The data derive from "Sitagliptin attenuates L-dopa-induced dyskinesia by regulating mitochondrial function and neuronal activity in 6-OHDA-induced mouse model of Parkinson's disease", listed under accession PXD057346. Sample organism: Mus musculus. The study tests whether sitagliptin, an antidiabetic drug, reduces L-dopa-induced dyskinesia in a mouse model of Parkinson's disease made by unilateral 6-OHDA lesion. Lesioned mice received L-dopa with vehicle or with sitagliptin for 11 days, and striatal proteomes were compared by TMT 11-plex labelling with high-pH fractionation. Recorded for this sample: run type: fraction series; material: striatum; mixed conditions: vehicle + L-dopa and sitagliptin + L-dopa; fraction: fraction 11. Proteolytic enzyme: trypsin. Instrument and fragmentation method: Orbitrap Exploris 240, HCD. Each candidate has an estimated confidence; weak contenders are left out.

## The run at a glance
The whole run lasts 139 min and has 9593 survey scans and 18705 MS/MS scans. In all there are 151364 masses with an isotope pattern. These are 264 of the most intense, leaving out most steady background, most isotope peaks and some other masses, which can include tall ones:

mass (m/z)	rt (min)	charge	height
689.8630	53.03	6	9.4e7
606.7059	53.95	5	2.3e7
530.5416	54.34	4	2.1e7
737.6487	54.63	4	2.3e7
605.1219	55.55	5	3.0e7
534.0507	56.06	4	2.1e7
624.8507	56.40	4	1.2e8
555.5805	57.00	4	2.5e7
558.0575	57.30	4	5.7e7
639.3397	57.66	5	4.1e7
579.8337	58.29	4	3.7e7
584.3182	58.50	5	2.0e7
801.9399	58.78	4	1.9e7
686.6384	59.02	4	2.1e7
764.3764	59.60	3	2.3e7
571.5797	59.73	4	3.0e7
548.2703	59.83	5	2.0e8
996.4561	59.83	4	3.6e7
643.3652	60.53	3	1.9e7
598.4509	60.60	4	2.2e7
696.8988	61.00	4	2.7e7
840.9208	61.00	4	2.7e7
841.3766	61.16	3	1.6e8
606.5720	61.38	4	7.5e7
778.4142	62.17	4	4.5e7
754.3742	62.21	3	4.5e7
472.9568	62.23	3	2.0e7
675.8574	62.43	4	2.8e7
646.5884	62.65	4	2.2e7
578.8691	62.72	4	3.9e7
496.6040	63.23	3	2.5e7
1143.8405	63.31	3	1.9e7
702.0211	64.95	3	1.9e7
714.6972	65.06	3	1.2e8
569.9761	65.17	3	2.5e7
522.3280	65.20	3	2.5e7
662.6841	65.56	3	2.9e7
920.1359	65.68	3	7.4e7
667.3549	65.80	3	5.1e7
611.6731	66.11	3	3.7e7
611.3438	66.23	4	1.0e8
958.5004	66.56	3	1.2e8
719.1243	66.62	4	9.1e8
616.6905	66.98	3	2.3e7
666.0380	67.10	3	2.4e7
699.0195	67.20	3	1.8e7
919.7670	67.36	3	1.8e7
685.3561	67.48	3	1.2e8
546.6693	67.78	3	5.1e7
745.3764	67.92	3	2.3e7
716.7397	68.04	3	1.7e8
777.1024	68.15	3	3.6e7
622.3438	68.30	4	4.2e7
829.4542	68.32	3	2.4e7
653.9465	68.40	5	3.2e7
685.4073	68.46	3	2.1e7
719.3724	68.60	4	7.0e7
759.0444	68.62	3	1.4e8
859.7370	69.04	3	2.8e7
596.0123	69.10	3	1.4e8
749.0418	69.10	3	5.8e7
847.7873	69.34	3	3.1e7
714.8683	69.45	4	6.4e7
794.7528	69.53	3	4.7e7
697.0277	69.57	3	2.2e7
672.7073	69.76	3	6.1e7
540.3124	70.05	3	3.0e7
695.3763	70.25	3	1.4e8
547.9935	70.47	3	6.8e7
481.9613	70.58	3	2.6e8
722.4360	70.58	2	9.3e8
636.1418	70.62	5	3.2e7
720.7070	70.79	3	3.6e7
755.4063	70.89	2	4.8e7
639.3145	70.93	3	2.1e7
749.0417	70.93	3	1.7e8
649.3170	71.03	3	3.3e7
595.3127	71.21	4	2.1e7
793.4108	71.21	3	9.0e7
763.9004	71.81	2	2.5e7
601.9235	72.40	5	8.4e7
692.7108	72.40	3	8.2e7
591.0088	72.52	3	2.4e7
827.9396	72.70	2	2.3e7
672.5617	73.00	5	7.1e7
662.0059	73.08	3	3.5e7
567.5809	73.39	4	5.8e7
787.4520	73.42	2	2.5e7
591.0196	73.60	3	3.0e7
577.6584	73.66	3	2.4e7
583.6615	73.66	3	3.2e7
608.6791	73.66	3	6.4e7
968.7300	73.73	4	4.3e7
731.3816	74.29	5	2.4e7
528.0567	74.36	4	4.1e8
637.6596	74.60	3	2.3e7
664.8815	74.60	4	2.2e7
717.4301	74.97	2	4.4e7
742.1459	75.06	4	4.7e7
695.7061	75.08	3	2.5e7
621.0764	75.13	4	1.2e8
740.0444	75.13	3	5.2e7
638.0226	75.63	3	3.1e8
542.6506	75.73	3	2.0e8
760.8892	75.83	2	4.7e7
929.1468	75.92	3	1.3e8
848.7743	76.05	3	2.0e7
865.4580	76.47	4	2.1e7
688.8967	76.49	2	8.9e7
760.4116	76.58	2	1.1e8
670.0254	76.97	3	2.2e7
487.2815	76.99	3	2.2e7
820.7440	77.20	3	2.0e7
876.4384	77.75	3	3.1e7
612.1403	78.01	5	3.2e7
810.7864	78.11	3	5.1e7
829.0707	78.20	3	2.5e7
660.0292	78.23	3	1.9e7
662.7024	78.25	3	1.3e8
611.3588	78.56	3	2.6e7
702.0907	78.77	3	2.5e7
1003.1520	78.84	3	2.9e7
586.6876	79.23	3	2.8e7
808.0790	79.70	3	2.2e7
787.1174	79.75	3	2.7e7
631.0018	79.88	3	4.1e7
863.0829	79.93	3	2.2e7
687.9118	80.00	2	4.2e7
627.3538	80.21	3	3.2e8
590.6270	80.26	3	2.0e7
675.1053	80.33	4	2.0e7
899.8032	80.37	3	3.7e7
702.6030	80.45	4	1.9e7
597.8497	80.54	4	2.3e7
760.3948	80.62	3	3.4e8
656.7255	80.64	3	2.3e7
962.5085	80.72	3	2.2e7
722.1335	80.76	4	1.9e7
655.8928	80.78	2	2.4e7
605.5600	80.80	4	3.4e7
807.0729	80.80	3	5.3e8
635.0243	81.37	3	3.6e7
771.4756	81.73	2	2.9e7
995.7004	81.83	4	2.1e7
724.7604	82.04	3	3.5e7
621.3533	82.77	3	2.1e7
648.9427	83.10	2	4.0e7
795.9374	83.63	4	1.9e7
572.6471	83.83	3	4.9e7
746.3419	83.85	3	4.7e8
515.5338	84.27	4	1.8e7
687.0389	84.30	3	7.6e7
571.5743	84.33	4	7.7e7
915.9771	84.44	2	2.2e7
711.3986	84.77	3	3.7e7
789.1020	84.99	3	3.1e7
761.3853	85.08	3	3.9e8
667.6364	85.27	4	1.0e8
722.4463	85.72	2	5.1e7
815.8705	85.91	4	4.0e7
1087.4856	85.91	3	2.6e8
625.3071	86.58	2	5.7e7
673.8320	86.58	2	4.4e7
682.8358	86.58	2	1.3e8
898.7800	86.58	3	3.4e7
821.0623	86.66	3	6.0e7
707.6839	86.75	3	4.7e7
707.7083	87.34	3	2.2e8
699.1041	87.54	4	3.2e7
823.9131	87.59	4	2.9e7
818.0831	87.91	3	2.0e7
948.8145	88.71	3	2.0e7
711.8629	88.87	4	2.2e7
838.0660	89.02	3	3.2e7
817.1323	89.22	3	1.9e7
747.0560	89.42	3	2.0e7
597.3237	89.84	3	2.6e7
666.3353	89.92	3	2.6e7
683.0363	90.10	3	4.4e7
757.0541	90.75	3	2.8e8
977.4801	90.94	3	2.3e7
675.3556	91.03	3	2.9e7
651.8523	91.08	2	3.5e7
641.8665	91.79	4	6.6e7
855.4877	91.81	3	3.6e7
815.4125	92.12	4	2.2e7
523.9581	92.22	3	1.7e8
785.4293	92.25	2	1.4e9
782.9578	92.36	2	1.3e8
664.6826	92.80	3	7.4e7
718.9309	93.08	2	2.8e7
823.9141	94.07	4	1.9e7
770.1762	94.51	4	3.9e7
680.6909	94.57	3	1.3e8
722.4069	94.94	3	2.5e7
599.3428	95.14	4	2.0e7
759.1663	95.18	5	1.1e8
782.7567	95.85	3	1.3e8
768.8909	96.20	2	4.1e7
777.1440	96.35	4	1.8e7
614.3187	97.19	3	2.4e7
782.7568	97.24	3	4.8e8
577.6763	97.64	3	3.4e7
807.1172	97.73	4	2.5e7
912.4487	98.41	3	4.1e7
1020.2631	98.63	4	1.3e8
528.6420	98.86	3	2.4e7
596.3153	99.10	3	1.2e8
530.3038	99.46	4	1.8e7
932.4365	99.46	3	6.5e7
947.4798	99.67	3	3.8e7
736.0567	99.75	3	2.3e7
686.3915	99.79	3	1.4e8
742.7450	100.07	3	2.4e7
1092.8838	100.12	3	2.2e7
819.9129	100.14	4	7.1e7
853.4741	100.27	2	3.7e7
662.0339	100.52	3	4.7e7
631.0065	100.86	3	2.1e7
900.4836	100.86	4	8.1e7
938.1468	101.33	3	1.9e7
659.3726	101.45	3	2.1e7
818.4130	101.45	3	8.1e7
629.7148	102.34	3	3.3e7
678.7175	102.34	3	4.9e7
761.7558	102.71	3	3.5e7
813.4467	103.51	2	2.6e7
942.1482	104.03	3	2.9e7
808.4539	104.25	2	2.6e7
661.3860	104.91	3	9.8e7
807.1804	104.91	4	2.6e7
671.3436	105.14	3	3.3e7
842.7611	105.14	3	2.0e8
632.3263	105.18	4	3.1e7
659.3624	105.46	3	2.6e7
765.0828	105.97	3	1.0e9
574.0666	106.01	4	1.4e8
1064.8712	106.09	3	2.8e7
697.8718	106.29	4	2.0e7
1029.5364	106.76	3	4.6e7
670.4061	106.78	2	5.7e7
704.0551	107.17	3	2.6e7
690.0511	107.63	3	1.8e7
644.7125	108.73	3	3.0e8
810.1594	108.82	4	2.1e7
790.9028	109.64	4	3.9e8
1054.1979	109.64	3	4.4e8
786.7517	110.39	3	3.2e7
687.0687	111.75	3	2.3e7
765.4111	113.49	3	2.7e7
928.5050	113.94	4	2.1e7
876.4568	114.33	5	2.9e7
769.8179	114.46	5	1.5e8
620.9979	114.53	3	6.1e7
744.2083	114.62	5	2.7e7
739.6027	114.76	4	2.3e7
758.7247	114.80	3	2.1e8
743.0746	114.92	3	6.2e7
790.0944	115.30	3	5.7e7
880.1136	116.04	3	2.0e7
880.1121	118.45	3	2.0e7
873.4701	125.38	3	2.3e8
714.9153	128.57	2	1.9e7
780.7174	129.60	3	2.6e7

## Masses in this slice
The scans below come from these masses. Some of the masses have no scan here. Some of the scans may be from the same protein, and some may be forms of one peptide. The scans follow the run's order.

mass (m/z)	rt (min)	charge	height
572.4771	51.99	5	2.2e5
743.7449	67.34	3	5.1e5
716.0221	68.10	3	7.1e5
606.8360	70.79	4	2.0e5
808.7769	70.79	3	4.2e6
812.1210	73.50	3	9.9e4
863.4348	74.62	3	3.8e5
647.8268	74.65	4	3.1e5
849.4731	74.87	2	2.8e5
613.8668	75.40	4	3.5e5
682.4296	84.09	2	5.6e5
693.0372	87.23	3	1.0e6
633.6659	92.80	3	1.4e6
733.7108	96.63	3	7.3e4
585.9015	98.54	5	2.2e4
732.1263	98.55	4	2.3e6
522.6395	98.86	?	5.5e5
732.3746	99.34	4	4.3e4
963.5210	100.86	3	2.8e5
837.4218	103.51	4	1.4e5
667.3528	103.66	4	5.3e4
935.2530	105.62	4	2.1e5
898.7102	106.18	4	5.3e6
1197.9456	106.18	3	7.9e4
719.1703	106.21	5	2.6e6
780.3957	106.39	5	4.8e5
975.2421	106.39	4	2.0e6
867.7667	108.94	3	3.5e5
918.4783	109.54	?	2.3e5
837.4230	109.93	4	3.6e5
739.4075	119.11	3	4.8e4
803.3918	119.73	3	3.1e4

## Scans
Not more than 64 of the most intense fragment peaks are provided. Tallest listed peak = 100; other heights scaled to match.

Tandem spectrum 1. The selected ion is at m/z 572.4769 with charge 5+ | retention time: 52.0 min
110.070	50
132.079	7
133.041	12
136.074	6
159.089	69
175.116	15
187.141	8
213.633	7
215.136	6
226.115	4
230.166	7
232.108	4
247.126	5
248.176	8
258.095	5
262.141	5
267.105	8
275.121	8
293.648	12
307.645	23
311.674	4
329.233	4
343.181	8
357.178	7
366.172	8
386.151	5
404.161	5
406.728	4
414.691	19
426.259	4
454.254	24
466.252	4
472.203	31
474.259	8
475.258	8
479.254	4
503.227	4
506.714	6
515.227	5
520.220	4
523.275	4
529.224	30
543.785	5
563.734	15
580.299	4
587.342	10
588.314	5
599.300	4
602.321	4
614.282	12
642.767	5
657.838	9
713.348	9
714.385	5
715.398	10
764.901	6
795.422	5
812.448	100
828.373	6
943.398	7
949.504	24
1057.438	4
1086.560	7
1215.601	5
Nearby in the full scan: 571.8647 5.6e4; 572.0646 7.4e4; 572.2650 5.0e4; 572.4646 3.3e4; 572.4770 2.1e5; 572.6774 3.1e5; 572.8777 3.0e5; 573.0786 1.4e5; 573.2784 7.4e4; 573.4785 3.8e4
Peak labels: 175.12 y1 +R | 474.26 y4 +GLE | 587.34 y5 +L | 715.40 y6 +Q | 812.45 y7 +P | 406.73 y7^2 | 949.50 y8 +H | 475.26 y8^2 | 1086.56 y9 +H | 543.79 y9^2 | 1215.60 y10 +E | 657.84 y11^2 +V | 714.39 y12^2 +L | 764.90 y13^2 +T | 454.25 b2 +(+229.16)-SH | 614.28 b3 +C(+57.02) | 307.65 b3^2 | 713.35 b4 +V | 357.18 b4^2 | 828.37 b5 +D | 414.69 b5^2 | 943.40 b6 +D | 472.20 b6^2 | 1057.44 b7 +N | 529.22 b7^2 | 795.42 y7-NH3 | 466.25 y8-H2O^2 | 599.30 y10-H2O^2 | 520.22 b7-H2O^2 | 563.73 b8-H2O^2 | 426.26 a2 | 187.14 TL-CO internal | 215.14 TL internal | 226.12 PQ internal | 247.13 HH-CO internal | 267.11 EH internal | 275.12 HH internal | 366.17 VEH internal | 386.15 EHH-H2O internal | 404.16 EHH internal | 479.25 LVEH internal | 503.23 VEHH internal | 110.07 Imm-H | 133.04 Imm-C(cam) | 159.09 Imm-W | 230.17 tag ion
Peptide: (+229.16)-SHC(+57.02)VDDNSWTLVEHHPQLGLER, very high

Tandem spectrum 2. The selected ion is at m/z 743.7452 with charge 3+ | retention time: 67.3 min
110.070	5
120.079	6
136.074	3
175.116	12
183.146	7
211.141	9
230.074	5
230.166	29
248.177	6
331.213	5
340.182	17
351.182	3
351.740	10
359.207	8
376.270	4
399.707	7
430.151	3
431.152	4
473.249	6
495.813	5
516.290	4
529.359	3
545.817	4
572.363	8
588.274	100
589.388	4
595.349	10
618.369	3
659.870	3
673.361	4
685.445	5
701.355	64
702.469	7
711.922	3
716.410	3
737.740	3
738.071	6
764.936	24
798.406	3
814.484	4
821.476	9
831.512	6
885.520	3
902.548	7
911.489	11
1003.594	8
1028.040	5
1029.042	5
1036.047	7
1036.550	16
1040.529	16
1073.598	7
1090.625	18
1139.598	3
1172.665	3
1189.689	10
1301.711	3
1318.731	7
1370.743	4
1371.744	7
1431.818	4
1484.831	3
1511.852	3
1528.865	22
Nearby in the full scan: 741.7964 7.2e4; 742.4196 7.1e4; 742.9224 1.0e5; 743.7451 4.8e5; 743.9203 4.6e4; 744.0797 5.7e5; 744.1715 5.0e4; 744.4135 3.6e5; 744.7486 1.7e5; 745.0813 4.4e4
Peak labels: 175.12 y1 +R | 589.39 y3 +GK(+229.16) | 702.47 y4 +L | 351.74 y4^2 | 831.51 y5 +E | 902.55 y6 +A | 1003.59 y7 +T | 1090.63 y8 +S | 545.82 y8^2 | 1189.69 y9 +V | 595.35 y9^2 | 1318.73 y10 +E | 659.87 y10^2 | 1431.82 y11 +L | 716.41 y11^2 | 1528.87 y12 +P | 764.94 y12^2 | 821.48 y13^2 +I | 359.21 b1 +(+229.16)-E | 473.25 b2 +N | 588.27 b3 +D | 701.36 b4 +I | 798.41 b5 +P | 911.49 b6 +L | 1040.53 b7 +E | 1139.60 b8 +V | 572.36 y3-NH3 | 685.45 y4-NH3 | 814.48 y5-NH3 | 885.52 y6-NH3 | 1073.60 y8-NH3 | 1172.67 y9-NH3 | 1301.71 y10-NH3 | 1511.85 y12-NH3 | 331.21 a1 | 673.36 a4 | 737.74 p-H2O^3 | 738.07 p-NH3^3 | 183.15 IP-CO internal | 211.14 IP internal | 230.07 ND internal | 340.18 PLE internal | 230.17 tag ion
Peptide: (+229.16)-ENDIPLEVSTAELGK(+229.16)R, very high

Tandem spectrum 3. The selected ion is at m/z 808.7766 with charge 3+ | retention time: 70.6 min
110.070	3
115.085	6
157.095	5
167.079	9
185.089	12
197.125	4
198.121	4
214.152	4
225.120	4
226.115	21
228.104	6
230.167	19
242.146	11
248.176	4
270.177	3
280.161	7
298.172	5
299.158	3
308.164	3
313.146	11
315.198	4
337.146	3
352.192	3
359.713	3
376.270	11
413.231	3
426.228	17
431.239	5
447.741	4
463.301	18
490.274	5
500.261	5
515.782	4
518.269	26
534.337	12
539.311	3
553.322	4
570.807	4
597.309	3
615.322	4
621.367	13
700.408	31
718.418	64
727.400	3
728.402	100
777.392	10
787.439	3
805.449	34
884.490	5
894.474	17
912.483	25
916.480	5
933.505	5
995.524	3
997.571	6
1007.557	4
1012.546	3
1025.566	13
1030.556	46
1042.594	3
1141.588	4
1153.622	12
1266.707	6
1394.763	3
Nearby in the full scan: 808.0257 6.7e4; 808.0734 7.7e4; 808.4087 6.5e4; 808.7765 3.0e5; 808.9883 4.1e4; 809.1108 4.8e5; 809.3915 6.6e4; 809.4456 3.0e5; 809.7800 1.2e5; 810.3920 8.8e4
Peak labels: 376.27 y1 +K(+229.16) | 463.30 y2 +S | 534.34 y3 +A | 621.37 y4 +S | 718.42 y5 +P | 359.71 y5^2 | 805.45 y6 +S | 933.51 y7 +Q | 1030.56 y8 +P | 515.78 y8^2 | 431.24 b2 +(+229.16)-SN | 518.27 b3 +S | 615.32 b4 +P | 728.40 b5 +L | 912.48 b7 +PS | 1025.57 b8 +I | 1153.62 b9 +Q | 1266.71 b10 +L | 1394.76 b11 +Q | 700.41 y5-H2O | 787.44 y6-H2O | 916.48 y7-NH3 | 1012.55 y8-H2O | 1141.59 y9-NH3 | 570.81 y9-H2O^2 | 413.23 b2-H2O | 500.26 b3-H2O | 597.31 b4-H2O | 894.47 b7-H2O | 1007.56 b8-H2O | 490.27 a3 | 884.49 a7 | 997.57 a8 | 157.10 SP-CO internal | 167.08 SP-H2O internal | 185.09 SP internal | 198.12 QP-CO internal | 214.15 IQ-CO internal | 226.12 QP internal | 242.15 IQ internal | 280.16 SPL-H2O internal | 298.17 SPL internal | 313.15 PQS internal | 426.23 PSIQ internal | 539.31 PSIQL internal | 230.17 tag ion
Peptide: (+229.16)-SNSPLPSIQLQPQSPSASK(+229.16), very high

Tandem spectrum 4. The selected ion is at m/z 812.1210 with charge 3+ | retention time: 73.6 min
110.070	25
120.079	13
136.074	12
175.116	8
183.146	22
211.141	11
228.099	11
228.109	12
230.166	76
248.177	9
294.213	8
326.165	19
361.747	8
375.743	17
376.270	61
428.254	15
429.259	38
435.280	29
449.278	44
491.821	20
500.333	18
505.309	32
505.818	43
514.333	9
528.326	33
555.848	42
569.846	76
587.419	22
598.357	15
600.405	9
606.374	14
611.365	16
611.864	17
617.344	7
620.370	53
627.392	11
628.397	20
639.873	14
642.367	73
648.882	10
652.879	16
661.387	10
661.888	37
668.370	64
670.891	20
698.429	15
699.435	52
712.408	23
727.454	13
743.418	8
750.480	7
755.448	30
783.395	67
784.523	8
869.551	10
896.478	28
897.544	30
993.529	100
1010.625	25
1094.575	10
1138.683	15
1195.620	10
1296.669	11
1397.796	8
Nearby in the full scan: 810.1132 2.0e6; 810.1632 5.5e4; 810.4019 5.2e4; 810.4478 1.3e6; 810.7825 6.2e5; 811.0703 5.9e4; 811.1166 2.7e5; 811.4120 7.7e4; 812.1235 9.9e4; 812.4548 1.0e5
Peak labels: 376.27 y1 +K(+229.16) | 505.31 y2 +E | 668.37 y3 +Y | 783.40 y4 +D | 896.48 y5 +L | 993.53 y6 +P | 1094.58 y7 +T | 1195.62 y8 +T | 1296.67 y9 +T | 587.42 b1 +(+229.16)-K(+229.16) | 294.21 b1^2 | 750.48 b2 +Y | 375.74 b2^2 | 897.54 b3 +F | 449.28 b3^2 | 1010.63 b4 +L | 505.82 b4^2 | 1138.68 b5 +Q | 569.85 b5^2 | 620.37 b6^2 +T | 670.89 b7^2 +T | 611.37 b6-H2O^2 | 661.89 b7-H2O^2 | 712.41 b8-H2O^2 | 869.55 a3 | 183.15 PL-CO internal | 211.14 PL internal | 326.17 PLD internal | 120.08 Imm-F | 136.07 Imm-Y | 230.17 tag ion | 611.86 b6-H2O^2+i
Peptide: (+229.16)-K(+229.16)YFLQTTTPLDYEK(+229.16), very high

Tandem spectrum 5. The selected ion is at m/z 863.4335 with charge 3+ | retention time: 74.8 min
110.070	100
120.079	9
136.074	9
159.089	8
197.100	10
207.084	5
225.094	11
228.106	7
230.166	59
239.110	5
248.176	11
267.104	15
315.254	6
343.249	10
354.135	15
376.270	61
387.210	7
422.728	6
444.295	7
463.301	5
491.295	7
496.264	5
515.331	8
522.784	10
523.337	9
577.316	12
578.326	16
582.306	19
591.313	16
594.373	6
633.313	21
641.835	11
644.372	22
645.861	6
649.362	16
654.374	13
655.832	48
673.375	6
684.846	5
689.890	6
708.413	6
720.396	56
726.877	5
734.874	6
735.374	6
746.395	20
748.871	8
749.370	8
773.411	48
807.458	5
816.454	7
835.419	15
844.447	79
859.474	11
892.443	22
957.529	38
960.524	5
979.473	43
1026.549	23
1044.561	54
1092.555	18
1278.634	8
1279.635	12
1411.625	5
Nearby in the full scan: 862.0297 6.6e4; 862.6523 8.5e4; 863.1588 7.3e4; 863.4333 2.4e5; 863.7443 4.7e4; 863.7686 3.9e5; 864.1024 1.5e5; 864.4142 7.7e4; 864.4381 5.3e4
Peak labels: 376.27 y1 +K(+229.16) | 491.30 y2 +D | 578.33 y3 +S | 649.36 y4 +A | 720.40 y5 +A | 835.42 y6 +N(+0.98) | 892.44 y7 +G | 979.47 y8 +S | 1092.56 y9 +I | 1278.63 y10 +W | 343.25 b1 +(+229.16)-I | 444.30 b2 +T | 515.33 b3 +A | 644.37 b4 +E | 773.41 b5 +E | 844.45 b6 +A | 957.53 b7 +I | 1044.56 b8 +S | 591.31 b9^2 +H | 655.83 b10^2 +E | 748.87 b11^2 +W | 1026.55 b8-H2O | 582.31 b9-H2O^2 | 315.25 a1 | 816.45 a6 | 197.10 SH-CO internal | 207.08 SH-H2O internal | 225.09 SH internal | 239.11 HE-CO internal | 267.10 HE internal | 354.14 SHE internal | 110.07 Imm-H | 159.09 Imm-W | 230.17 tag ion | 749.37 b11^2+i | 1279.64 y10+i
Peptide: (+229.16)-ITAEEAISHEWISGN(+0.98)AASDK(+229.16), very high

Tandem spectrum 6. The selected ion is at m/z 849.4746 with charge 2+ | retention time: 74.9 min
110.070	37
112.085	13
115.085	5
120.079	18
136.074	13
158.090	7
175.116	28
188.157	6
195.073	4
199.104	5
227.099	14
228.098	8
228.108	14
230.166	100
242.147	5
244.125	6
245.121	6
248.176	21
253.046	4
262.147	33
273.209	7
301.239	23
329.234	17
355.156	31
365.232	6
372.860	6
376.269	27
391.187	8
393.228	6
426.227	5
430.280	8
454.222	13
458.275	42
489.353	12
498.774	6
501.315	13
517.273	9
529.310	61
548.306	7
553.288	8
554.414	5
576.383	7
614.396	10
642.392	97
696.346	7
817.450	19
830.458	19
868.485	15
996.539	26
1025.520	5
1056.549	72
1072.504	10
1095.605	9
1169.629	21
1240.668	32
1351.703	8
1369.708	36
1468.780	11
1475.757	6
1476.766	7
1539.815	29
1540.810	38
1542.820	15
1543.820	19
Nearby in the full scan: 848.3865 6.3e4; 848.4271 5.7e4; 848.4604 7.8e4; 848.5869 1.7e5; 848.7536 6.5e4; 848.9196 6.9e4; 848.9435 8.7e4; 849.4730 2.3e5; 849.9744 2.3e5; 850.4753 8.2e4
Peak labels: 175.12 y1 +R | 262.15 y2 +S | 391.19 y3 +E | 830.46 y7 | 1056.55 y9 +PE | 1169.63 y10 +L | 1240.67 y11 +A | 1369.71 y12 +E | 329.23 b1 +(+229.16)-V | 458.28 b2 +E | 529.31 b3 +A | 642.39 b4 +L | 868.49 b6 +PE | 996.54 b7 +Q | 1095.61 b8 +V | 158.09 y1-NH3 | 245.12 y2-NH3 | 1351.70 y12-H2O | 301.24 a1 | 430.28 a2 | 501.32 a3 | 614.40 a4 | 199.10 PE-CO internal | 227.10 PE internal | 355.16 PEQ internal | 454.22 PEQV internal | 553.29 PEQVV internal | 112.09 Imm-R-NH3 | 230.17 tag ion
Peptide: (+229.16)-VEALPEQVVLESR, very high

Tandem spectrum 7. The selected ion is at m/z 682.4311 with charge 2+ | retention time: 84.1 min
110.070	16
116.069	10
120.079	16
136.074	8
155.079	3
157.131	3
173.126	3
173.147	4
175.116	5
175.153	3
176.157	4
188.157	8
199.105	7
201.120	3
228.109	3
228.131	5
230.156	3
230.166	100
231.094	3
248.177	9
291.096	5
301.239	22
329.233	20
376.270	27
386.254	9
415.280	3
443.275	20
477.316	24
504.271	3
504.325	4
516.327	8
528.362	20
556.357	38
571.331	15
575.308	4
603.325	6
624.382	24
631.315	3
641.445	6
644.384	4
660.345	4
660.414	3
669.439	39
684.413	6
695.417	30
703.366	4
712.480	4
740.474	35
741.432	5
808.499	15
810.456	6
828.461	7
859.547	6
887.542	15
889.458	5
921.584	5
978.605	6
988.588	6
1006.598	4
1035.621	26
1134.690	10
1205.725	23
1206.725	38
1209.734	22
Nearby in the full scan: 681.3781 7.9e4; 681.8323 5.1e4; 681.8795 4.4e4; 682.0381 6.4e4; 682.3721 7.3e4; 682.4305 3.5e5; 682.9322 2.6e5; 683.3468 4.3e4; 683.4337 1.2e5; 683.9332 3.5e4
Peak labels: 376.27 y1 +K(+229.16) | 477.32 y2 +T | 624.38 y3 +F | 695.42 y4 +A | 808.50 y5 +L | 921.58 y6 +L | 978.61 y7 +G | 1035.62 y8 +G | 329.23 b1 +(+229.16)-V | 386.25 b2 +G | 443.28 b3 +G | 556.36 b4 +L | 669.44 b5 +L | 740.47 b6 +A | 887.54 b7 +F | 988.59 b8 +T | 301.24 a1 | 415.28 a3 | 528.36 a4 | 641.45 a5 | 712.48 a6 | 859.55 a7 | 228.13 GGL internal | 120.08 Imm-F | 230.17 tag ion
Peptide: (+229.16)-VGGLLAFTK(+229.16), very high

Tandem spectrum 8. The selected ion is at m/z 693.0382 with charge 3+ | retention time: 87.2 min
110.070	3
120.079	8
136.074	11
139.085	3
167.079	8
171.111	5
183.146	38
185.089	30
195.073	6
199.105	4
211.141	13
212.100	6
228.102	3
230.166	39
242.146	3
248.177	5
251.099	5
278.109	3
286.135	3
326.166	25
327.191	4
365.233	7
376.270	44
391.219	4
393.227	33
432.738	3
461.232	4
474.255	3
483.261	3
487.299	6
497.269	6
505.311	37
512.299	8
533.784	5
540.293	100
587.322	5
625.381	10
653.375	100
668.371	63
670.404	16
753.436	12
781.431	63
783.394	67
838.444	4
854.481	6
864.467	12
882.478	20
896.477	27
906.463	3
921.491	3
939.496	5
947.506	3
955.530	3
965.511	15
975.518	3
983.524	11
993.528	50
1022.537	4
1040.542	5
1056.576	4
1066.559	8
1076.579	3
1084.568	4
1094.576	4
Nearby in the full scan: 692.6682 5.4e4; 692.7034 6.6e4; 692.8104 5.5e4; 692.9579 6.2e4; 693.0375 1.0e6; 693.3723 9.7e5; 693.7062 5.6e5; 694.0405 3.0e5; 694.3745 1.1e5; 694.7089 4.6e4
Relative to scan 4, the neutral mass is about 357.25 Da lighter. Recurring here: scan 4's y1, y2, y3, y4, y5, y6 and y7. Moved by the same mass: scan 4's b2 to 393.23 (b1 here), b3 to 540.29 (b2 here), b4 to 653.38 (b3 here), b5 to 781.43 (b4 here).
Peak labels: 376.27 y1 +K(+229.16) | 505.31 y2 +E | 668.37 y3 +Y | 783.39 y4 +D | 896.48 y5 +L | 993.53 y6 +P | 497.27 y6^2 | 1094.58 y7 +T | 393.23 b1 +(+229.16)-Y | 540.29 b2 +F | 653.38 b3 +L | 781.43 b4 +Q | 882.48 b5 +T | 983.52 b6 +T | 1084.57 b7 +T | 487.30 y2-H2O | 975.52 y6-H2O | 864.47 b5-H2O | 965.51 b6-H2O | 1066.56 b7-H2O | 365.23 a1 | 512.30 a2 | 625.38 a3 | 753.44 a4 | 854.48 a5 | 955.53 a6 | 1056.58 a7 | 171.11 TP-CO internal | 183.15 PL-CO internal | 199.11 TP internal | 211.14 PL internal | 242.15 LQ internal | 326.17 PLD internal | 120.08 Imm-F | 136.07 Imm-Y | 230.17 tag ion
Peptide: (+229.16)-YFLQTTTPLDYEK(+229.16), very high

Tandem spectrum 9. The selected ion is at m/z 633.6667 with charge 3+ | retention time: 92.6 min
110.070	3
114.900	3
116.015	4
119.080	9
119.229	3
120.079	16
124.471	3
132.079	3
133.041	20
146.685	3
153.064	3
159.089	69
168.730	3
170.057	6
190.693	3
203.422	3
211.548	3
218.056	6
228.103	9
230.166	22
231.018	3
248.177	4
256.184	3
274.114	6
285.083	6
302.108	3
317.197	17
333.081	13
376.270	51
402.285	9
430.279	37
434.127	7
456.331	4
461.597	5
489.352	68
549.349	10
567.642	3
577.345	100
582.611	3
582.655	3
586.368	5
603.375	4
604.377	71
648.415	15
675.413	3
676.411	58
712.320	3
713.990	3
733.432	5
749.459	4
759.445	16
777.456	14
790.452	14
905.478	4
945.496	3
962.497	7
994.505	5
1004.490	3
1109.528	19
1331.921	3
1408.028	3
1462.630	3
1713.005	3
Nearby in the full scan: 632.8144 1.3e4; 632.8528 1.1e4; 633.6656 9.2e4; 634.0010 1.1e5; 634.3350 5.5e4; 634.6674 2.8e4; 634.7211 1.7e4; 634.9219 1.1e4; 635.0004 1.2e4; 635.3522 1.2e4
Peak labels: 376.27 y1 +K(+229.16) | 489.35 y2 +L | 604.38 y3 +D | 790.45 y4 +W | 905.48 y5 +D | 962.50 y6 +G | 317.20 b1 +(+229.16)-S | 430.28 b2 +I | 577.35 b3 +F | 676.41 b4 +V | 777.46 b5 +T | 994.51 b7 +C(+57.02)G | 1109.53 b8 +D | 586.37 y3-H2O | 759.45 b5-H2O | 402.29 a2 | 549.35 a3 | 648.42 a4 | 749.46 a5 | 218.06 C(+57.02)G internal | 274.11 DW-CO internal | 302.11 DW internal | 333.08 C(+57.02)GD internal | 434.13 TC(+57.02)GD internal | 120.08 Imm-F | 133.04 Imm-C(cam) | 159.09 Imm-W | 230.17 tag ion
Peptide: (+229.16)-SIFVTC(+57.02)GDWDLK(+229.16), very high

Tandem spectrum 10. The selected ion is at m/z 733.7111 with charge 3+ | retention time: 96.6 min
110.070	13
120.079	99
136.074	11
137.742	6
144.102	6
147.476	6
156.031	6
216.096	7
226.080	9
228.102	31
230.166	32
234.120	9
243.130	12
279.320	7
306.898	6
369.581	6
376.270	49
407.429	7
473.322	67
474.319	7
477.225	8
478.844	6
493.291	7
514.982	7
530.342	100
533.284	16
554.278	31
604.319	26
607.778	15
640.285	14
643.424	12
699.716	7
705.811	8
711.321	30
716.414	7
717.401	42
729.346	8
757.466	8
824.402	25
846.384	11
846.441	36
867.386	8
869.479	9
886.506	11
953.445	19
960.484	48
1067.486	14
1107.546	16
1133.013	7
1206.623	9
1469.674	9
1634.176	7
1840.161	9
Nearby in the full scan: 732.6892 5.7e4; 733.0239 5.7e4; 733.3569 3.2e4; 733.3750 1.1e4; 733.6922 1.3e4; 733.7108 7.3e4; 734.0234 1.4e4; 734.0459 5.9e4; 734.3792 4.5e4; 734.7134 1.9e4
Peak labels: none
Peptide: not identified

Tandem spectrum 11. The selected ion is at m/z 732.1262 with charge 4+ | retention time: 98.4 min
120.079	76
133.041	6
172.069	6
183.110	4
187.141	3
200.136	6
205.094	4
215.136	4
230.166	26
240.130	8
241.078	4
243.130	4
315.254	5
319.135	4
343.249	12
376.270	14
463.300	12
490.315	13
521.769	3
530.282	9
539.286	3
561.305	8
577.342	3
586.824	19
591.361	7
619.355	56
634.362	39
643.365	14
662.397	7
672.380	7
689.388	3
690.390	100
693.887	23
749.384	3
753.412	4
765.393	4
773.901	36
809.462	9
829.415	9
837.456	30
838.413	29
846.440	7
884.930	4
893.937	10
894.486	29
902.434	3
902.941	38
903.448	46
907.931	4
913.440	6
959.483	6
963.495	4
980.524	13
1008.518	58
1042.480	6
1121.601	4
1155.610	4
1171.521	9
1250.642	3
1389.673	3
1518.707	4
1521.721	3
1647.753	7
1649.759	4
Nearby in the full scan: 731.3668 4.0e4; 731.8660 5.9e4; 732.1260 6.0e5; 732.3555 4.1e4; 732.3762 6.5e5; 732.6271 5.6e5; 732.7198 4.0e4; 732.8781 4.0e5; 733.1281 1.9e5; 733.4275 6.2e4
Peak labels: 376.27 y1 +K(+229.16) | 463.30 y2 +S | 577.34 y3 +N | 634.36 y4 +G | 749.38 y5 +D | 846.44 y6 +P | 530.28 y8^2 +RG | 586.82 y9^2 +L | 643.37 y10^2 +I | 693.89 y11^2 +T | 773.90 y12^2 +C(+57.02) | 902.94 y14^2 +EE | 959.48 y15^2 +I | 343.25 b1 +(+229.16)-L | 490.32 b2 +F | 619.36 b3 +E | 690.39 b4 +A | 837.46 b5 +F | 894.49 b6 +G | 1008.52 b7 +N | 1121.60 b8 +I | 1250.64 b9 +E | 829.42 y6-NH3 | 521.77 y8-NH3^2 | 1155.61 y9-NH3 | 765.39 y12-NH3^2 | 893.94 y14-H2O^2 | 672.38 b4-H2O | 315.25 a1 | 591.36 a3 | 662.40 a4 | 809.46 a5 | 980.52 a7 | 172.07 GN internal | 187.14 TI-CO internal | 205.09 FG internal | 215.14 TI internal | 243.13 IE internal | 319.14 FGN internal | 120.08 Imm-F | 133.04 Imm-C(cam) | 230.17 tag ion | 903.45 y14^2+i
Peptide: (+229.16)-LFEAFGNIEEC(+57.02)TILRGPDGNSK(+229.16), very high

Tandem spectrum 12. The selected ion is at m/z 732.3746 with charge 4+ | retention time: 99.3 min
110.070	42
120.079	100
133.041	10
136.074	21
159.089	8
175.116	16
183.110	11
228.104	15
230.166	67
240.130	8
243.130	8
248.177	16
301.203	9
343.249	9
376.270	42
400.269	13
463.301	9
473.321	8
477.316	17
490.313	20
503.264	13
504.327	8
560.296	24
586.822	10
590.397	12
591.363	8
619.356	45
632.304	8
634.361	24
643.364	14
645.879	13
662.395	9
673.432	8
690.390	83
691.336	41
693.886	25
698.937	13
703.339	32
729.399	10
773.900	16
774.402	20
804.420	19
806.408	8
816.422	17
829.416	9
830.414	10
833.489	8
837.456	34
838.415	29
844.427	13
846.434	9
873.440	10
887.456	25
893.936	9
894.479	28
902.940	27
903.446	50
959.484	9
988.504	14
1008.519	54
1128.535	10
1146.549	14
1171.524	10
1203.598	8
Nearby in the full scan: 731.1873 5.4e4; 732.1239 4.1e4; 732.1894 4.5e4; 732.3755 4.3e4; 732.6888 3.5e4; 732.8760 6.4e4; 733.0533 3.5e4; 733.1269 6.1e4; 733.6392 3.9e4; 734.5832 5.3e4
Peak labels: 376.27 y1 +K(+229.16) | 463.30 y2 +S | 634.36 y4 +GN | 846.43 y6 +PD | 586.82 y9^2 +LRG | 643.36 y10^2 +I | 693.89 y11^2 +T | 773.90 y12^2 +C(+57.02) | 838.42 y13^2 +E | 902.94 y14^2 +E | 959.48 y15^2 +I | 343.25 b1 +(+229.16)-L | 490.31 b2 +F | 619.36 b3 +E | 690.39 b4 +A | 837.46 b5 +F | 894.48 b6 +G | 1008.52 b7 +N | 829.42 y6-NH3 | 893.94 y14-H2O^2 | 591.36 a3 | 662.40 a4 | 243.13 IE internal | 120.08 Imm-F | 133.04 Imm-C(cam) | 230.17 tag ion | 774.40 y12^2+i | 830.41 y6-NH3+i | 903.45 y14^2+i
Peptide: (+229.16)-LFEAFGNIEEC(+57.02)TILRGPDGNSK(+229.16) via the M+1 peak, very high

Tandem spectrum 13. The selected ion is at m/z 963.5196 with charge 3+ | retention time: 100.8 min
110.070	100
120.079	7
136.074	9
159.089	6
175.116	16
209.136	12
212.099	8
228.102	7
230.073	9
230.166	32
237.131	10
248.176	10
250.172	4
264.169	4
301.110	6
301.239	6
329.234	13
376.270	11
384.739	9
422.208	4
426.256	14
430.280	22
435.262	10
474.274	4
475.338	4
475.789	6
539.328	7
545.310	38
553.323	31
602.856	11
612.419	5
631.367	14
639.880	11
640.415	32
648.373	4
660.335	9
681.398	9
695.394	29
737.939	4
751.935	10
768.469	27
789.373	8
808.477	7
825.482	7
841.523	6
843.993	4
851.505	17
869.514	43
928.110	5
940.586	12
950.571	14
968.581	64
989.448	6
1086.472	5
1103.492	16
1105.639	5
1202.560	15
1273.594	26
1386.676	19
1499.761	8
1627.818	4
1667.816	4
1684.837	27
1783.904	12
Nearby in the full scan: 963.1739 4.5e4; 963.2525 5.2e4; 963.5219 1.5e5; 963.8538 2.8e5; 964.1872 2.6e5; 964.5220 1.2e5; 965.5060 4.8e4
Peak labels: 175.12 y1 +R | 474.27 y3 +WL | 545.31 y4 +A | 660.34 y5 +D | 789.37 y6 +E | 989.45 y8 +AE | 1103.49 y9 +N | 1202.56 y10 +V | 1273.59 y11 +A | 1386.68 y12 +L | 1499.76 y13 +L | 1627.82 y14 +Q | 1684.84 y15 +G | 1783.90 y16 +V | 329.23 b1 +(+229.16)-V | 430.28 b2 +T | 640.42 b4 +PI | 768.47 b5 +Q | 869.51 b6 +T | 968.58 b7 +V | 1105.64 b8 +H | 553.32 b8^2 | 602.86 b9^2 +V | 631.37 b10^2 +G | 695.39 b11^2 +Q | 751.94 b12^2 +L | 808.48 b13^2 +L | 843.99 b14^2 +A | 1086.47 y9-NH3 | 1667.82 y15-NH3 | 851.51 b6-H2O | 950.57 b7-H2O | 301.24 a1 | 612.42 a4 | 841.52 a6 | 940.59 a7 | 209.14 VH-CO internal | 237.13 VH internal | 422.21 HVGQ internal | 110.07 Imm-H | 159.09 Imm-W | 230.17 tag ion
Peptide: (+229.16)-VTPIQTVHVGQLLAVNAEEDAWLR, very high

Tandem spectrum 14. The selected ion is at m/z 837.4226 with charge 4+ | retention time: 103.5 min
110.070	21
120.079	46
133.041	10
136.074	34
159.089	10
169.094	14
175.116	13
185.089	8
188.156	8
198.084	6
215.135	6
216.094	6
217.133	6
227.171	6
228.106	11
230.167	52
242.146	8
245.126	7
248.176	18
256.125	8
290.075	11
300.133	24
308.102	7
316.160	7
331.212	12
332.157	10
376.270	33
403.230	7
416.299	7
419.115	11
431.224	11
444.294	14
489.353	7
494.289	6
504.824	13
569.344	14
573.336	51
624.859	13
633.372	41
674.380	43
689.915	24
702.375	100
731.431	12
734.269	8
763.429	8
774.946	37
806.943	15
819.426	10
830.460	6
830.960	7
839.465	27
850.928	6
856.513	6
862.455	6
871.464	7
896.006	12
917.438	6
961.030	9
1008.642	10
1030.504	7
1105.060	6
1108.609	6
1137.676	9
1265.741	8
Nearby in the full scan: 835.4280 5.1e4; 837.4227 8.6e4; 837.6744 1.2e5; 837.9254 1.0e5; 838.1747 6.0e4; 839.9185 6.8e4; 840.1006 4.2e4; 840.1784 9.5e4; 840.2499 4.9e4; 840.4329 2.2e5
Peak labels: 376.27 y1 +K(+229.16) | 1008.64 y4 +QFK(+229.16) | 504.82 y4^2 | 1137.68 y5 +E | 569.34 y5^2 | 1265.74 y6 +Q | 633.37 y6^2 | 689.92 y7^2 +I | 763.43 y8^2 +M(+15.99) | 806.94 y9^2 +S | 871.46 y10^2 +E | 431.22 b4 | 624.86 y6-NH3^2 | 731.43 y8-CH4SO^2 | 774.95 y9-CH4SO^2 | 839.47 y10-CH4SO^2 | 862.46 y10-H2O^2 | 169.09 b2-H2O | 300.13 b3-H2O | 403.23 a4 | 256.13 SPA internal | 316.16 PAF internal | 332.16 SMI internal | 419.12 C(+57.02)EE internal | 734.27 PAFC(+57.02)EE internal | 120.08 Imm-F | 133.04 Imm-C(cam) | 230.17 tag ion
Peptide: VSMILQSPAFC(+57.02)EELESM(+15.99)IQEQFK(+229.16)K(+229.16), high

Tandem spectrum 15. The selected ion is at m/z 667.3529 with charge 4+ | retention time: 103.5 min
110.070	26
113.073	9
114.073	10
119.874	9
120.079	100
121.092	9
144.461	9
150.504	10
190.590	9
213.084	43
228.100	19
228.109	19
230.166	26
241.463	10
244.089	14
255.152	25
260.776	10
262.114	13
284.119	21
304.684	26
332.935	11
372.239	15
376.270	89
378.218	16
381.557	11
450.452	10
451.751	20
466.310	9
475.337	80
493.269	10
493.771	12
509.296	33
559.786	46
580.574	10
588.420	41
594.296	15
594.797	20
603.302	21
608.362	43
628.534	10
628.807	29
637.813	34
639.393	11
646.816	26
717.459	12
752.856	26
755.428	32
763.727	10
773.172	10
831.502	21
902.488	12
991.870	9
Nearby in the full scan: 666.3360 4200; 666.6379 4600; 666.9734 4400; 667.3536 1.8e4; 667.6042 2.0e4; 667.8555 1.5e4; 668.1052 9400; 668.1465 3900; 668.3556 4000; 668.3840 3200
Peak labels: 376.27 y1 +K(+229.16) | 475.34 y2 +V | 588.42 y3 +I | 717.46 y4 +E | 110.07 Imm-H
Peptide: (+229.16)-DDAGWSPLHIAASAGRDEIVK(+229.16), low; else (+229.16)-GRC(+57.02)YPEHYIAGVPYGELVK(+229.16), very low
Another sequence also explains some of the peaks.

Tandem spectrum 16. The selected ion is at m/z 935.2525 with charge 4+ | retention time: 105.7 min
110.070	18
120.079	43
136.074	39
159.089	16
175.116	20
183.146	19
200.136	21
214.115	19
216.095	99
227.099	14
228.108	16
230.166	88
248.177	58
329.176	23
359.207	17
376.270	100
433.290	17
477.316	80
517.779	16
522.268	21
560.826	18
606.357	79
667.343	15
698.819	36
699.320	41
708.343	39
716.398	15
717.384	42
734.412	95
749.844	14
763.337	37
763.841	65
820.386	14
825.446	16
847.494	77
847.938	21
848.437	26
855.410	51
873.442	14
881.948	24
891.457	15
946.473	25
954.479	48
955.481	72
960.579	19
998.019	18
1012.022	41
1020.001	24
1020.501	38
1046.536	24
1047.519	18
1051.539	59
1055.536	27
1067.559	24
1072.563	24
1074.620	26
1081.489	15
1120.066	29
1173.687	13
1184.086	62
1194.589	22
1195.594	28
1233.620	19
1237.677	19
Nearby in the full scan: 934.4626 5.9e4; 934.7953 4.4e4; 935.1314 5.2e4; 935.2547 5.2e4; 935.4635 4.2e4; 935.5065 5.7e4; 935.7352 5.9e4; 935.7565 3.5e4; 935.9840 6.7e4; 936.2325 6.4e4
Peak labels: 376.27 y1 +K(+229.16) | 477.32 y2 +T | 606.36 y3 +E | 734.41 y4 +Q | 847.49 y5 +L | 960.58 y6 +L | 1074.62 y7 +N | 1173.69 y8 +V | 1237.68 b10 | 881.95 b15^2 | 955.48 b16^2 +F | 1012.02 b17^2 +L | 1055.54 b18^2 +S | 1184.09 b20^2 +QE | 1233.62 b21^2 +V | 716.40 y4-H2O | 717.38 y4-NH3 | 873.44 b15-NH3^2 | 946.47 b16-H2O^2 | 1046.54 b18-H2O^2 | 214.12 VN internal | 216.10 SQ internal | 329.18 LSQ internal | 110.07 Imm-H | 120.08 Imm-F | 230.17 tag ion
Peptide: (+229.16)-TNLPLGPSIDTHGETFLSQEVVVNLLQETK(+229.16), very high

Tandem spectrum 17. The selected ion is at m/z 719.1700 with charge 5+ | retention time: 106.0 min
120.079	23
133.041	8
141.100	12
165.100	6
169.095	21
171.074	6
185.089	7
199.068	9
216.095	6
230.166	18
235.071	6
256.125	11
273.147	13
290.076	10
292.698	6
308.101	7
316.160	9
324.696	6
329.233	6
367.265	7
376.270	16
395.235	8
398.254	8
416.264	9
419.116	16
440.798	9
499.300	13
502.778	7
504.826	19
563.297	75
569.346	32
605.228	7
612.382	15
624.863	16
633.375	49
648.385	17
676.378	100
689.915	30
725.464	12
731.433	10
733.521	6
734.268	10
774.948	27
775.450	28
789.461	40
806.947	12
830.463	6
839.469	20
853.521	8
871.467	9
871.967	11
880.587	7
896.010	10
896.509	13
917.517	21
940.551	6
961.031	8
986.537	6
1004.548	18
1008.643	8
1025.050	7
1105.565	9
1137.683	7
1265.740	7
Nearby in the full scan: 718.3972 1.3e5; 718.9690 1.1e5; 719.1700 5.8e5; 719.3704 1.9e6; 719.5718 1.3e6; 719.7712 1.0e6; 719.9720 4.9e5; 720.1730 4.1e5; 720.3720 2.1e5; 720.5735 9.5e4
Against scan 14, the neutral mass is about 245.15 Da heavier. Recurring here: scan 14's y4^2, y5, y5^2, y6, y6^2, y7^2, y9^2 and y10^2. Moved by the same mass: that scan's b4 to 676.38.
Peak labels: 376.27 y1 +K(+229.16) | 733.52 y2 +K(+229.16) | 367.27 y2^2 | 880.59 y3 +F | 440.80 y3^2 | 1008.64 y4 +Q | 504.83 y4^2 | 1137.68 y5 +E | 569.35 y5^2 | 1265.74 y6 +Q | 633.38 y6^2 | 689.92 y7^2 +I | 806.95 y9^2 +SM(+15.99) | 871.47 y10^2 +E | 329.23 b1 +(+229.16)-V | 416.26 b2 +S | 563.30 b3 +M(+15.99) | 676.38 b4 +I | 789.46 b5 +L | 917.52 b6 +Q | 1004.55 b7 +S | 624.86 y6-NH3^2 | 774.95 y9-CH4SO^2 | 839.47 y10-CH4SO^2 | 398.25 b2-H2O | 499.30 b3-CH4SO | 612.38 b4-CH4SO | 725.46 b5-CH4SO | 853.52 b6-CH4SO | 940.55 b7-CH4SO | 986.54 b7-H2O | 648.39 a4 | 141.10 PA-CO internal | 169.10 PA internal | 185.09 SP internal | 216.10 QS internal | 235.07 SM(+15.99) internal | 256.13 SPA internal | 290.08 C(+57.02)E internal | 308.10 FC(+57.02) internal | 316.16 PAF internal | 419.12 C(+57.02)EE internal | 605.23 PAFC(+57.02)E internal | 734.27 PAFC(+57.02)EE internal | 120.08 Imm-F | 133.04 Imm-C(cam) | 230.17 tag ion | 775.45 y9-CH4SO^2+i | 871.97 y10^2+i
Peptide: (+229.16)-VSM(+15.99)ILQSPAFC(+57.02)EELESM(+15.99)IQEQFK(+229.16)K(+229.16), very high

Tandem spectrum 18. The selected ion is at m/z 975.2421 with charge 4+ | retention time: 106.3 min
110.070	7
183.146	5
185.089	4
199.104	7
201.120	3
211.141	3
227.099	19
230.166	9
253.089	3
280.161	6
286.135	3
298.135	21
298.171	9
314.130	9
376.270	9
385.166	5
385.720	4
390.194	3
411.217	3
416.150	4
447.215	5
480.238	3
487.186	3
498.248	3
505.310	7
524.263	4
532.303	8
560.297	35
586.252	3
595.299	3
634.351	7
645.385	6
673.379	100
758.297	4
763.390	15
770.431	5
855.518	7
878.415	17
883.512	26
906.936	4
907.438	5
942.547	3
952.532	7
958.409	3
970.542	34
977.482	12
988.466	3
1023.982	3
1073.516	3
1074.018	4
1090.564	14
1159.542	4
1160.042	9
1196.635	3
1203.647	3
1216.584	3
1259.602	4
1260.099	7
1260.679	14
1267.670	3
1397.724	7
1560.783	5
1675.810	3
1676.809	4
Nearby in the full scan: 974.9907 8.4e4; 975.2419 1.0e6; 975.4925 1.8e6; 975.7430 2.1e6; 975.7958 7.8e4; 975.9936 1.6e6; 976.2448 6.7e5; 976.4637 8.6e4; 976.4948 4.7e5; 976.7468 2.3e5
Peak labels: 376.27 y1 +K(+229.16) | 505.31 y2 +E | 634.35 y3 +E | 763.39 y4 +E | 878.42 y5 +D | 977.48 y6 +V | 1090.56 y7 +L | 1203.65 y8 +I | 1397.72 y10 +HG | 1560.78 y11 +Y | 1675.81 y12 +D | 906.94 y13^2 +H | 988.47 y14^2 +Y | 1023.98 y15^2 +A | 1073.52 y16^2 +V | 1159.54 y18^2 +GD | 1259.60 y20^2 +SL | 390.19 b1 +(+229.16)-C(+57.02) | 447.22 b2 +G | 560.30 b3 +L | 673.38 b4 +L | 770.43 b5 +P | 883.51 b6 +I | 970.54 b7 +S | 1196.64 b9 +PE | 1267.67 b10 +A | 480.24 y6-H2O^2 | 952.53 b7-H2O | 532.30 a3 | 645.39 a4 | 855.52 a6 | 942.55 a7 | 183.15 LP-CO internal | 185.09 SP internal | 199.10 PE-CO internal | 201.12 IS internal | 211.14 LP internal | 227.10 PE internal | 253.09 HD internal | 280.16 PIS-H2O internal | 286.14 LGD internal | 298.14 PEA internal | 298.17 PIS internal | 314.13 SPE internal | 385.17 SPEA internal | 411.22 PEAL internal | 416.15 YHD internal | 487.19 AYHD internal | 498.25 PEALS internal | 524.26 PISPE internal | 595.30 PISPEA internal | 110.07 Imm-H | 230.17 tag ion | 907.44 y13^2+i | 1074.02 y16^2+i | 1160.04 y18^2+i | 1260.10 y20^2+i | 1676.81 y12+i
Peptide: (+229.16)-C(+57.02)GLLPISPEALSLGDVAYHDYHGILVDEEEK(+229.16), very high

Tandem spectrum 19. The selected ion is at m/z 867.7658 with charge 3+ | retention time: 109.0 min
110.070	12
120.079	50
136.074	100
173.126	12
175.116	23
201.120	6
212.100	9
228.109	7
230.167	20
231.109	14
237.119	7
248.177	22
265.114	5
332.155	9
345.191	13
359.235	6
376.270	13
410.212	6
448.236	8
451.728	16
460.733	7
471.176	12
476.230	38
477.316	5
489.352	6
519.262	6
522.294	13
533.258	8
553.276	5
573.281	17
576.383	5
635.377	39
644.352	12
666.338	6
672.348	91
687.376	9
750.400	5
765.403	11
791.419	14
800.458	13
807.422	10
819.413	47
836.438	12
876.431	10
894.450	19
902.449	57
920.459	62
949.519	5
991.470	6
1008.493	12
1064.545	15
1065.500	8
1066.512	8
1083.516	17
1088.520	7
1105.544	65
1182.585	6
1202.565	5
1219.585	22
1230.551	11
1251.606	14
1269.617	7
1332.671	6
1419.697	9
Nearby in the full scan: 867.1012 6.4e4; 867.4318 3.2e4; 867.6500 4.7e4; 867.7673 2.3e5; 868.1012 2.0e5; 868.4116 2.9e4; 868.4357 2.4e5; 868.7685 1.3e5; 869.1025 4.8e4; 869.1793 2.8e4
Peak labels: 175.12 y1 +R | 359.24 y3 +AL | 522.29 y4 +Y | 635.38 y5 +I | 750.40 y6 +D | 807.42 y7 +G | 894.45 y8 +S | 1008.49 y9 +N | 1105.54 y10 +P | 553.28 y10^2 | 1219.59 y11 +N | 1332.67 y12 +I | 1419.70 y13 +S | 345.19 b1 +(+229.16)-D | 476.23 b2 +M | 573.28 b3 +P | 672.35 b4 +V | 819.41 b5 +F | 920.46 b6 +T | 1083.52 b7 +Y | 1182.59 b8 +V | 1269.62 b9 +S | 991.47 y9-NH3 | 1088.52 y10-NH3 | 1202.57 y11-NH3 | 902.45 b6-H2O | 1065.50 b7-H2O | 1251.61 b9-H2O | 448.24 a2 | 644.35 a4 | 791.42 a5 | 173.13 SI-CO internal | 201.12 SI internal | 212.10 NP internal | 237.12 TY-CO internal | 265.11 TY internal | 471.18 PNSGD internal | 120.08 Imm-F | 136.07 Imm-Y | 230.17 tag ion | 1066.51 b7-H2O+i
Peptide: (+229.16)-DMPVFTYVSINPNSGDIYALR, very high

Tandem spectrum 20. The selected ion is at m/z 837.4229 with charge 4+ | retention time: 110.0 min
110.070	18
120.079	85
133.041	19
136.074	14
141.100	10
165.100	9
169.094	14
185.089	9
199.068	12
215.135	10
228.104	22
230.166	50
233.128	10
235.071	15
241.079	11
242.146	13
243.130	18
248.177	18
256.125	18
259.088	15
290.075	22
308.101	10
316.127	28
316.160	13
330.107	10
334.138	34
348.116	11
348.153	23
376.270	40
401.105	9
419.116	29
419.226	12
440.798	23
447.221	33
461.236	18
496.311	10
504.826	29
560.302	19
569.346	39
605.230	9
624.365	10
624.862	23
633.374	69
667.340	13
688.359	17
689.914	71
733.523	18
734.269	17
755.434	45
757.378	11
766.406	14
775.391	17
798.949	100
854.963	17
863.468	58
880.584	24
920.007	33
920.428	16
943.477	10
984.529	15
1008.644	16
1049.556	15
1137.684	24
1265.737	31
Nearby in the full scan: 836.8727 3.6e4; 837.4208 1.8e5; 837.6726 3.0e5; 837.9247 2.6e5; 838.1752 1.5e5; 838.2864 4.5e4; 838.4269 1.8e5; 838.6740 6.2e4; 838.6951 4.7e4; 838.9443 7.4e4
The same precursor as scan 14, but 6 min later. A modification may sit on another residue here, which would move the fragments between the two sites. The peaks in common include scan 14's y1, y4, y4^2, y5, y5^2, y6, y6^2 and y7^2.
Peak labels: 376.27 y1 +K(+229.16) | 733.52 y2 +K(+229.16) | 880.58 y3 +F | 440.80 y3^2 | 1008.64 y4 +Q | 504.83 y4^2 | 1137.68 y5 +E | 569.35 y5^2 | 1265.74 y6 +Q | 633.37 y6^2 | 689.91 y7^2 +I | 755.43 y8^2 +M | 798.95 y9^2 +S | 863.47 y10^2 +E | 920.01 y11^2 +L | 984.53 y12^2 +E | 334.14 b3 +VSM(+15.99) | 447.22 b4 +I | 560.30 b5 +L | 688.36 b6 +Q | 775.39 b7 +S | 943.48 b9 +PA | 496.31 y4-NH3^2 | 624.37 y6-H2O^2 | 624.86 y6-NH3^2 | 854.96 y10-NH3^2 | 169.09 b2-H2O | 316.13 b3-H2O | 757.38 b7-H2O | 419.23 a4 | 185.09 SP internal | 215.14 EL-CO internal | 235.07 SM(+15.99) internal | 241.08 EE-H2O internal | 242.15 LQ internal | 243.13 EL internal | 256.13 SPA internal | 259.09 EE internal | 290.08 C(+57.02)E internal | 308.10 FC(+57.02) internal | 316.16 PAF internal | 330.11 ESM-H2O internal | 348.12 ESM internal | 348.15 SM(+15.99)I internal | 401.11 C(+57.02)EE-H2O internal | 419.12 C(+57.02)EE internal | 461.24 SM(+15.99)IL internal | 605.23 PAFC(+57.02)E internal | 734.27 PAFC(+57.02)EE internal | 120.08 Imm-F | 133.04 Imm-C(cam) | 230.17 tag ion
Peptide: VSM(+15.99)ILQSPAFC(+57.02)EELESMIQEQFK(+229.16)K(+229.16), very high

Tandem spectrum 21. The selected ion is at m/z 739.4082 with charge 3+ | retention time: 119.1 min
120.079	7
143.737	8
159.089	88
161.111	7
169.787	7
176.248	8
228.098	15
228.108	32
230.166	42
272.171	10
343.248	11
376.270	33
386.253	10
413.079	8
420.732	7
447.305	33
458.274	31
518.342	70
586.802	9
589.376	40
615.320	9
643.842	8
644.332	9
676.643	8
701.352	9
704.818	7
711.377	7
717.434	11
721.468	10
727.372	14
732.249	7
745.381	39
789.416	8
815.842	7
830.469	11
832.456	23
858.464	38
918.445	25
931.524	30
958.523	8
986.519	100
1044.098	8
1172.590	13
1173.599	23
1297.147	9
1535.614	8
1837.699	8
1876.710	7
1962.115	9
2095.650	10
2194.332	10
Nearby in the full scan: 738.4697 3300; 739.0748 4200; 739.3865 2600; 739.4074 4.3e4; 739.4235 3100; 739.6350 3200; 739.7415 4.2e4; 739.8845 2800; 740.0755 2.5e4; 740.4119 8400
Peak labels: 376.27 y1 +K(+229.16) | 447.31 y2 +A | 518.34 y3 +A | 589.38 y4 +A | 717.43 y5 +Q | 832.46 y6 +D | 931.52 y7 +V | 343.25 b1 +(+229.16)-L | 458.27 b2 +D | 644.33 b4 +EG | 745.38 b5 +T | 858.46 b6 +I | 986.52 b7 +Q | 1172.59 b8 +W | 727.37 b5-H2O | 830.47 a6 | 958.52 a7 | 159.09 Imm-W | 230.17 tag ion
Peptide: (+229.16)-LDEGTIQWIVDQAAAK(+229.16), very high

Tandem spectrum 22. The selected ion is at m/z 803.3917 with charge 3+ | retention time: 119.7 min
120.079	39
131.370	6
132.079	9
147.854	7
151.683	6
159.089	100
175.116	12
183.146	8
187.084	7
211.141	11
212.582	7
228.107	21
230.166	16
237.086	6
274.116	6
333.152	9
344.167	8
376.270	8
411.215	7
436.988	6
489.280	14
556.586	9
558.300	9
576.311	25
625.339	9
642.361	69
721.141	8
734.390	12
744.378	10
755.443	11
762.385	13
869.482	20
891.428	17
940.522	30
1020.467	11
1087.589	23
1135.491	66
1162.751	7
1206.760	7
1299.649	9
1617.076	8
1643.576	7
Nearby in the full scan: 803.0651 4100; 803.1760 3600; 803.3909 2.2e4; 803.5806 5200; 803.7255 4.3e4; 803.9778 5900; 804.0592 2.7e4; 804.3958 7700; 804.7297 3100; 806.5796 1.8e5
Peak labels: 175.12 y1 +R | 642.36 y5 | 755.44 y6 +I | 869.48 y7 +N | 940.52 y8 +A | 1087.59 y9 +F | 489.28 b3 +(+229.16)-TAS | 576.31 b4 +S | 762.39 b5 +W | 891.43 b6 +E | 1020.47 b7 +E | 1135.49 b8 +D | 344.17 y2-NH3 | 625.34 y5-NH3 | 558.30 b4-H2O | 744.38 b5-H2O | 734.39 a5 | 183.15 IP-CO internal | 211.14 IP internal | 274.12 SW internal | 333.15 FAN internal | 120.08 Imm-F | 159.09 Imm-W | 230.17 tag ion
Peptide: (+229.16)-TASSWEEDWFANIPLAWR, very high

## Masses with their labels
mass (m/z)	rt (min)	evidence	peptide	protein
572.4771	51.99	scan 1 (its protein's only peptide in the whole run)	(+229.16)-SHC(+57.02)VDDNSWTLVEHHPQLGLER	Grb10 (rests on one peptide)
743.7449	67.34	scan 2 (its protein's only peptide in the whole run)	(+229.16)-ENDIPLEVSTAELGK(+229.16)R	Fgd4 (rests on one peptide)
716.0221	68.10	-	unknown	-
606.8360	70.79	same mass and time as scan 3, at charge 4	(+229.16)-SNSPLPSIQLQPQSPSASK(+229.16)	Pcdh1
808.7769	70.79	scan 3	(+229.16)-SNSPLPSIQLQPQSPSASK(+229.16)	Pcdh1
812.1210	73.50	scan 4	(+229.16)-K(+229.16)YFLQTTTPLDYEK(+229.16)	Pcdh1
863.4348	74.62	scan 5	(+229.16)-ITAEEAISHEWISGN(+0.98)AASDK(+229.16)	Camkv
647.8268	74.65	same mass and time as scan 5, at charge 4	(+229.16)-ITAEEAISHEWISGN(+0.98)AASDK(+229.16)	Camkv
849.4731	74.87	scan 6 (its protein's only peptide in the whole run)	(+229.16)-VEALPEQVVLESR	Nacc1 (rests on one peptide)
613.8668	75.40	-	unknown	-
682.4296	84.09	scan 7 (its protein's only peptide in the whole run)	(+229.16)-VGGLLAFTK(+229.16)	Pold1 (rests on one peptide)
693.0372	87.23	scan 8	(+229.16)-YFLQTTTPLDYEK(+229.16)	Pcdh1
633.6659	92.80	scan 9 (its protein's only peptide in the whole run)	(+229.16)-SIFVTC(+57.02)GDWDLK(+229.16)	Eri3 (rests on one peptide)
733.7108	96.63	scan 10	unknown	-
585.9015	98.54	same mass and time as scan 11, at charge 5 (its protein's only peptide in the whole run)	(+229.16)-LFEAFGNIEEC(+57.02)TILRGPDGNSK(+229.16)	Celf4 (rests on one peptide)
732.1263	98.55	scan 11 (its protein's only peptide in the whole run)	(+229.16)-LFEAFGNIEEC(+57.02)TILRGPDGNSK(+229.16)	Celf4 (rests on one peptide)
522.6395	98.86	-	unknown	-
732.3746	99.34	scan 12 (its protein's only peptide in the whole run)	(+229.16)-LFEAFGNIEEC(+57.02)TILRGPDGNSK(+229.16) via the M+1 peak	Celf4 (rests on one peptide)
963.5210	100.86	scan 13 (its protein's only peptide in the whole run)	(+229.16)-VTPIQTVHVGQLLAVNAEEDAWLR	Tdrd7 (rests on one peptide)
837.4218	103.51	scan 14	VSMILQSPAFC(+57.02)EELESM(+15.99)IQEQFK(+229.16)K(+229.16)	Add1
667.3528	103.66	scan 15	(+229.16)-DDAGWSPLHIAASAGRDEIVK(+229.16) (only a guess)	-
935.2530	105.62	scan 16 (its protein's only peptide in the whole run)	(+229.16)-TNLPLGPSIDTHGETFLSQEVVVNLLQETK(+229.16)	Exoc5 (rests on one peptide)
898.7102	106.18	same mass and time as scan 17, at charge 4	(+229.16)-VSM(+15.99)ILQSPAFC(+57.02)EELESM(+15.99)IQEQFK(+229.16)K(+229.16)	Add1
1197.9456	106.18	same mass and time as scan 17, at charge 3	(+229.16)-VSM(+15.99)ILQSPAFC(+57.02)EELESM(+15.99)IQEQFK(+229.16)K(+229.16)	Add1
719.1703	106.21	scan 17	(+229.16)-VSM(+15.99)ILQSPAFC(+57.02)EELESM(+15.99)IQEQFK(+229.16)K(+229.16)	Add1
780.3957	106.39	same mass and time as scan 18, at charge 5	(+229.16)-C(+57.02)GLLPISPEALSLGDVAYHDYHGILVDEEEK(+229.16)	Add1
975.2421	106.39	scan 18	(+229.16)-C(+57.02)GLLPISPEALSLGDVAYHDYHGILVDEEEK(+229.16)	Add1
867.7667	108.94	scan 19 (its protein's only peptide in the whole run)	(+229.16)-DMPVFTYVSINPNSGDIYALR	Pcdh19 (rests on one peptide)
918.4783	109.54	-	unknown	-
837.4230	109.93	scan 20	VSM(+15.99)ILQSPAFC(+57.02)EELESMIQEQFK(+229.16)K(+229.16)	Add1
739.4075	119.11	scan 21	(+229.16)-LDEGTIQWIVDQAAAK(+229.16)	Sbf1
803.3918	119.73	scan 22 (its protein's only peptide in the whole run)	(+229.16)-TASSWEEDWFANIPLAWR	Chst12 (rests on one peptide)

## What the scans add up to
- Scans 3, 4 and 8: 3 peptides of Protocadherin 1 (Pcdh1, F7BJK1). These scans cover residues 294-307 and 810-828 of its 1077 residues.
- Scans 14, 17, 18 and 20: 2 peptides of Alpha-adducin (Add1, Q9QYC0). These scans cover residues 58-81 and 253-283 of its 735 residues.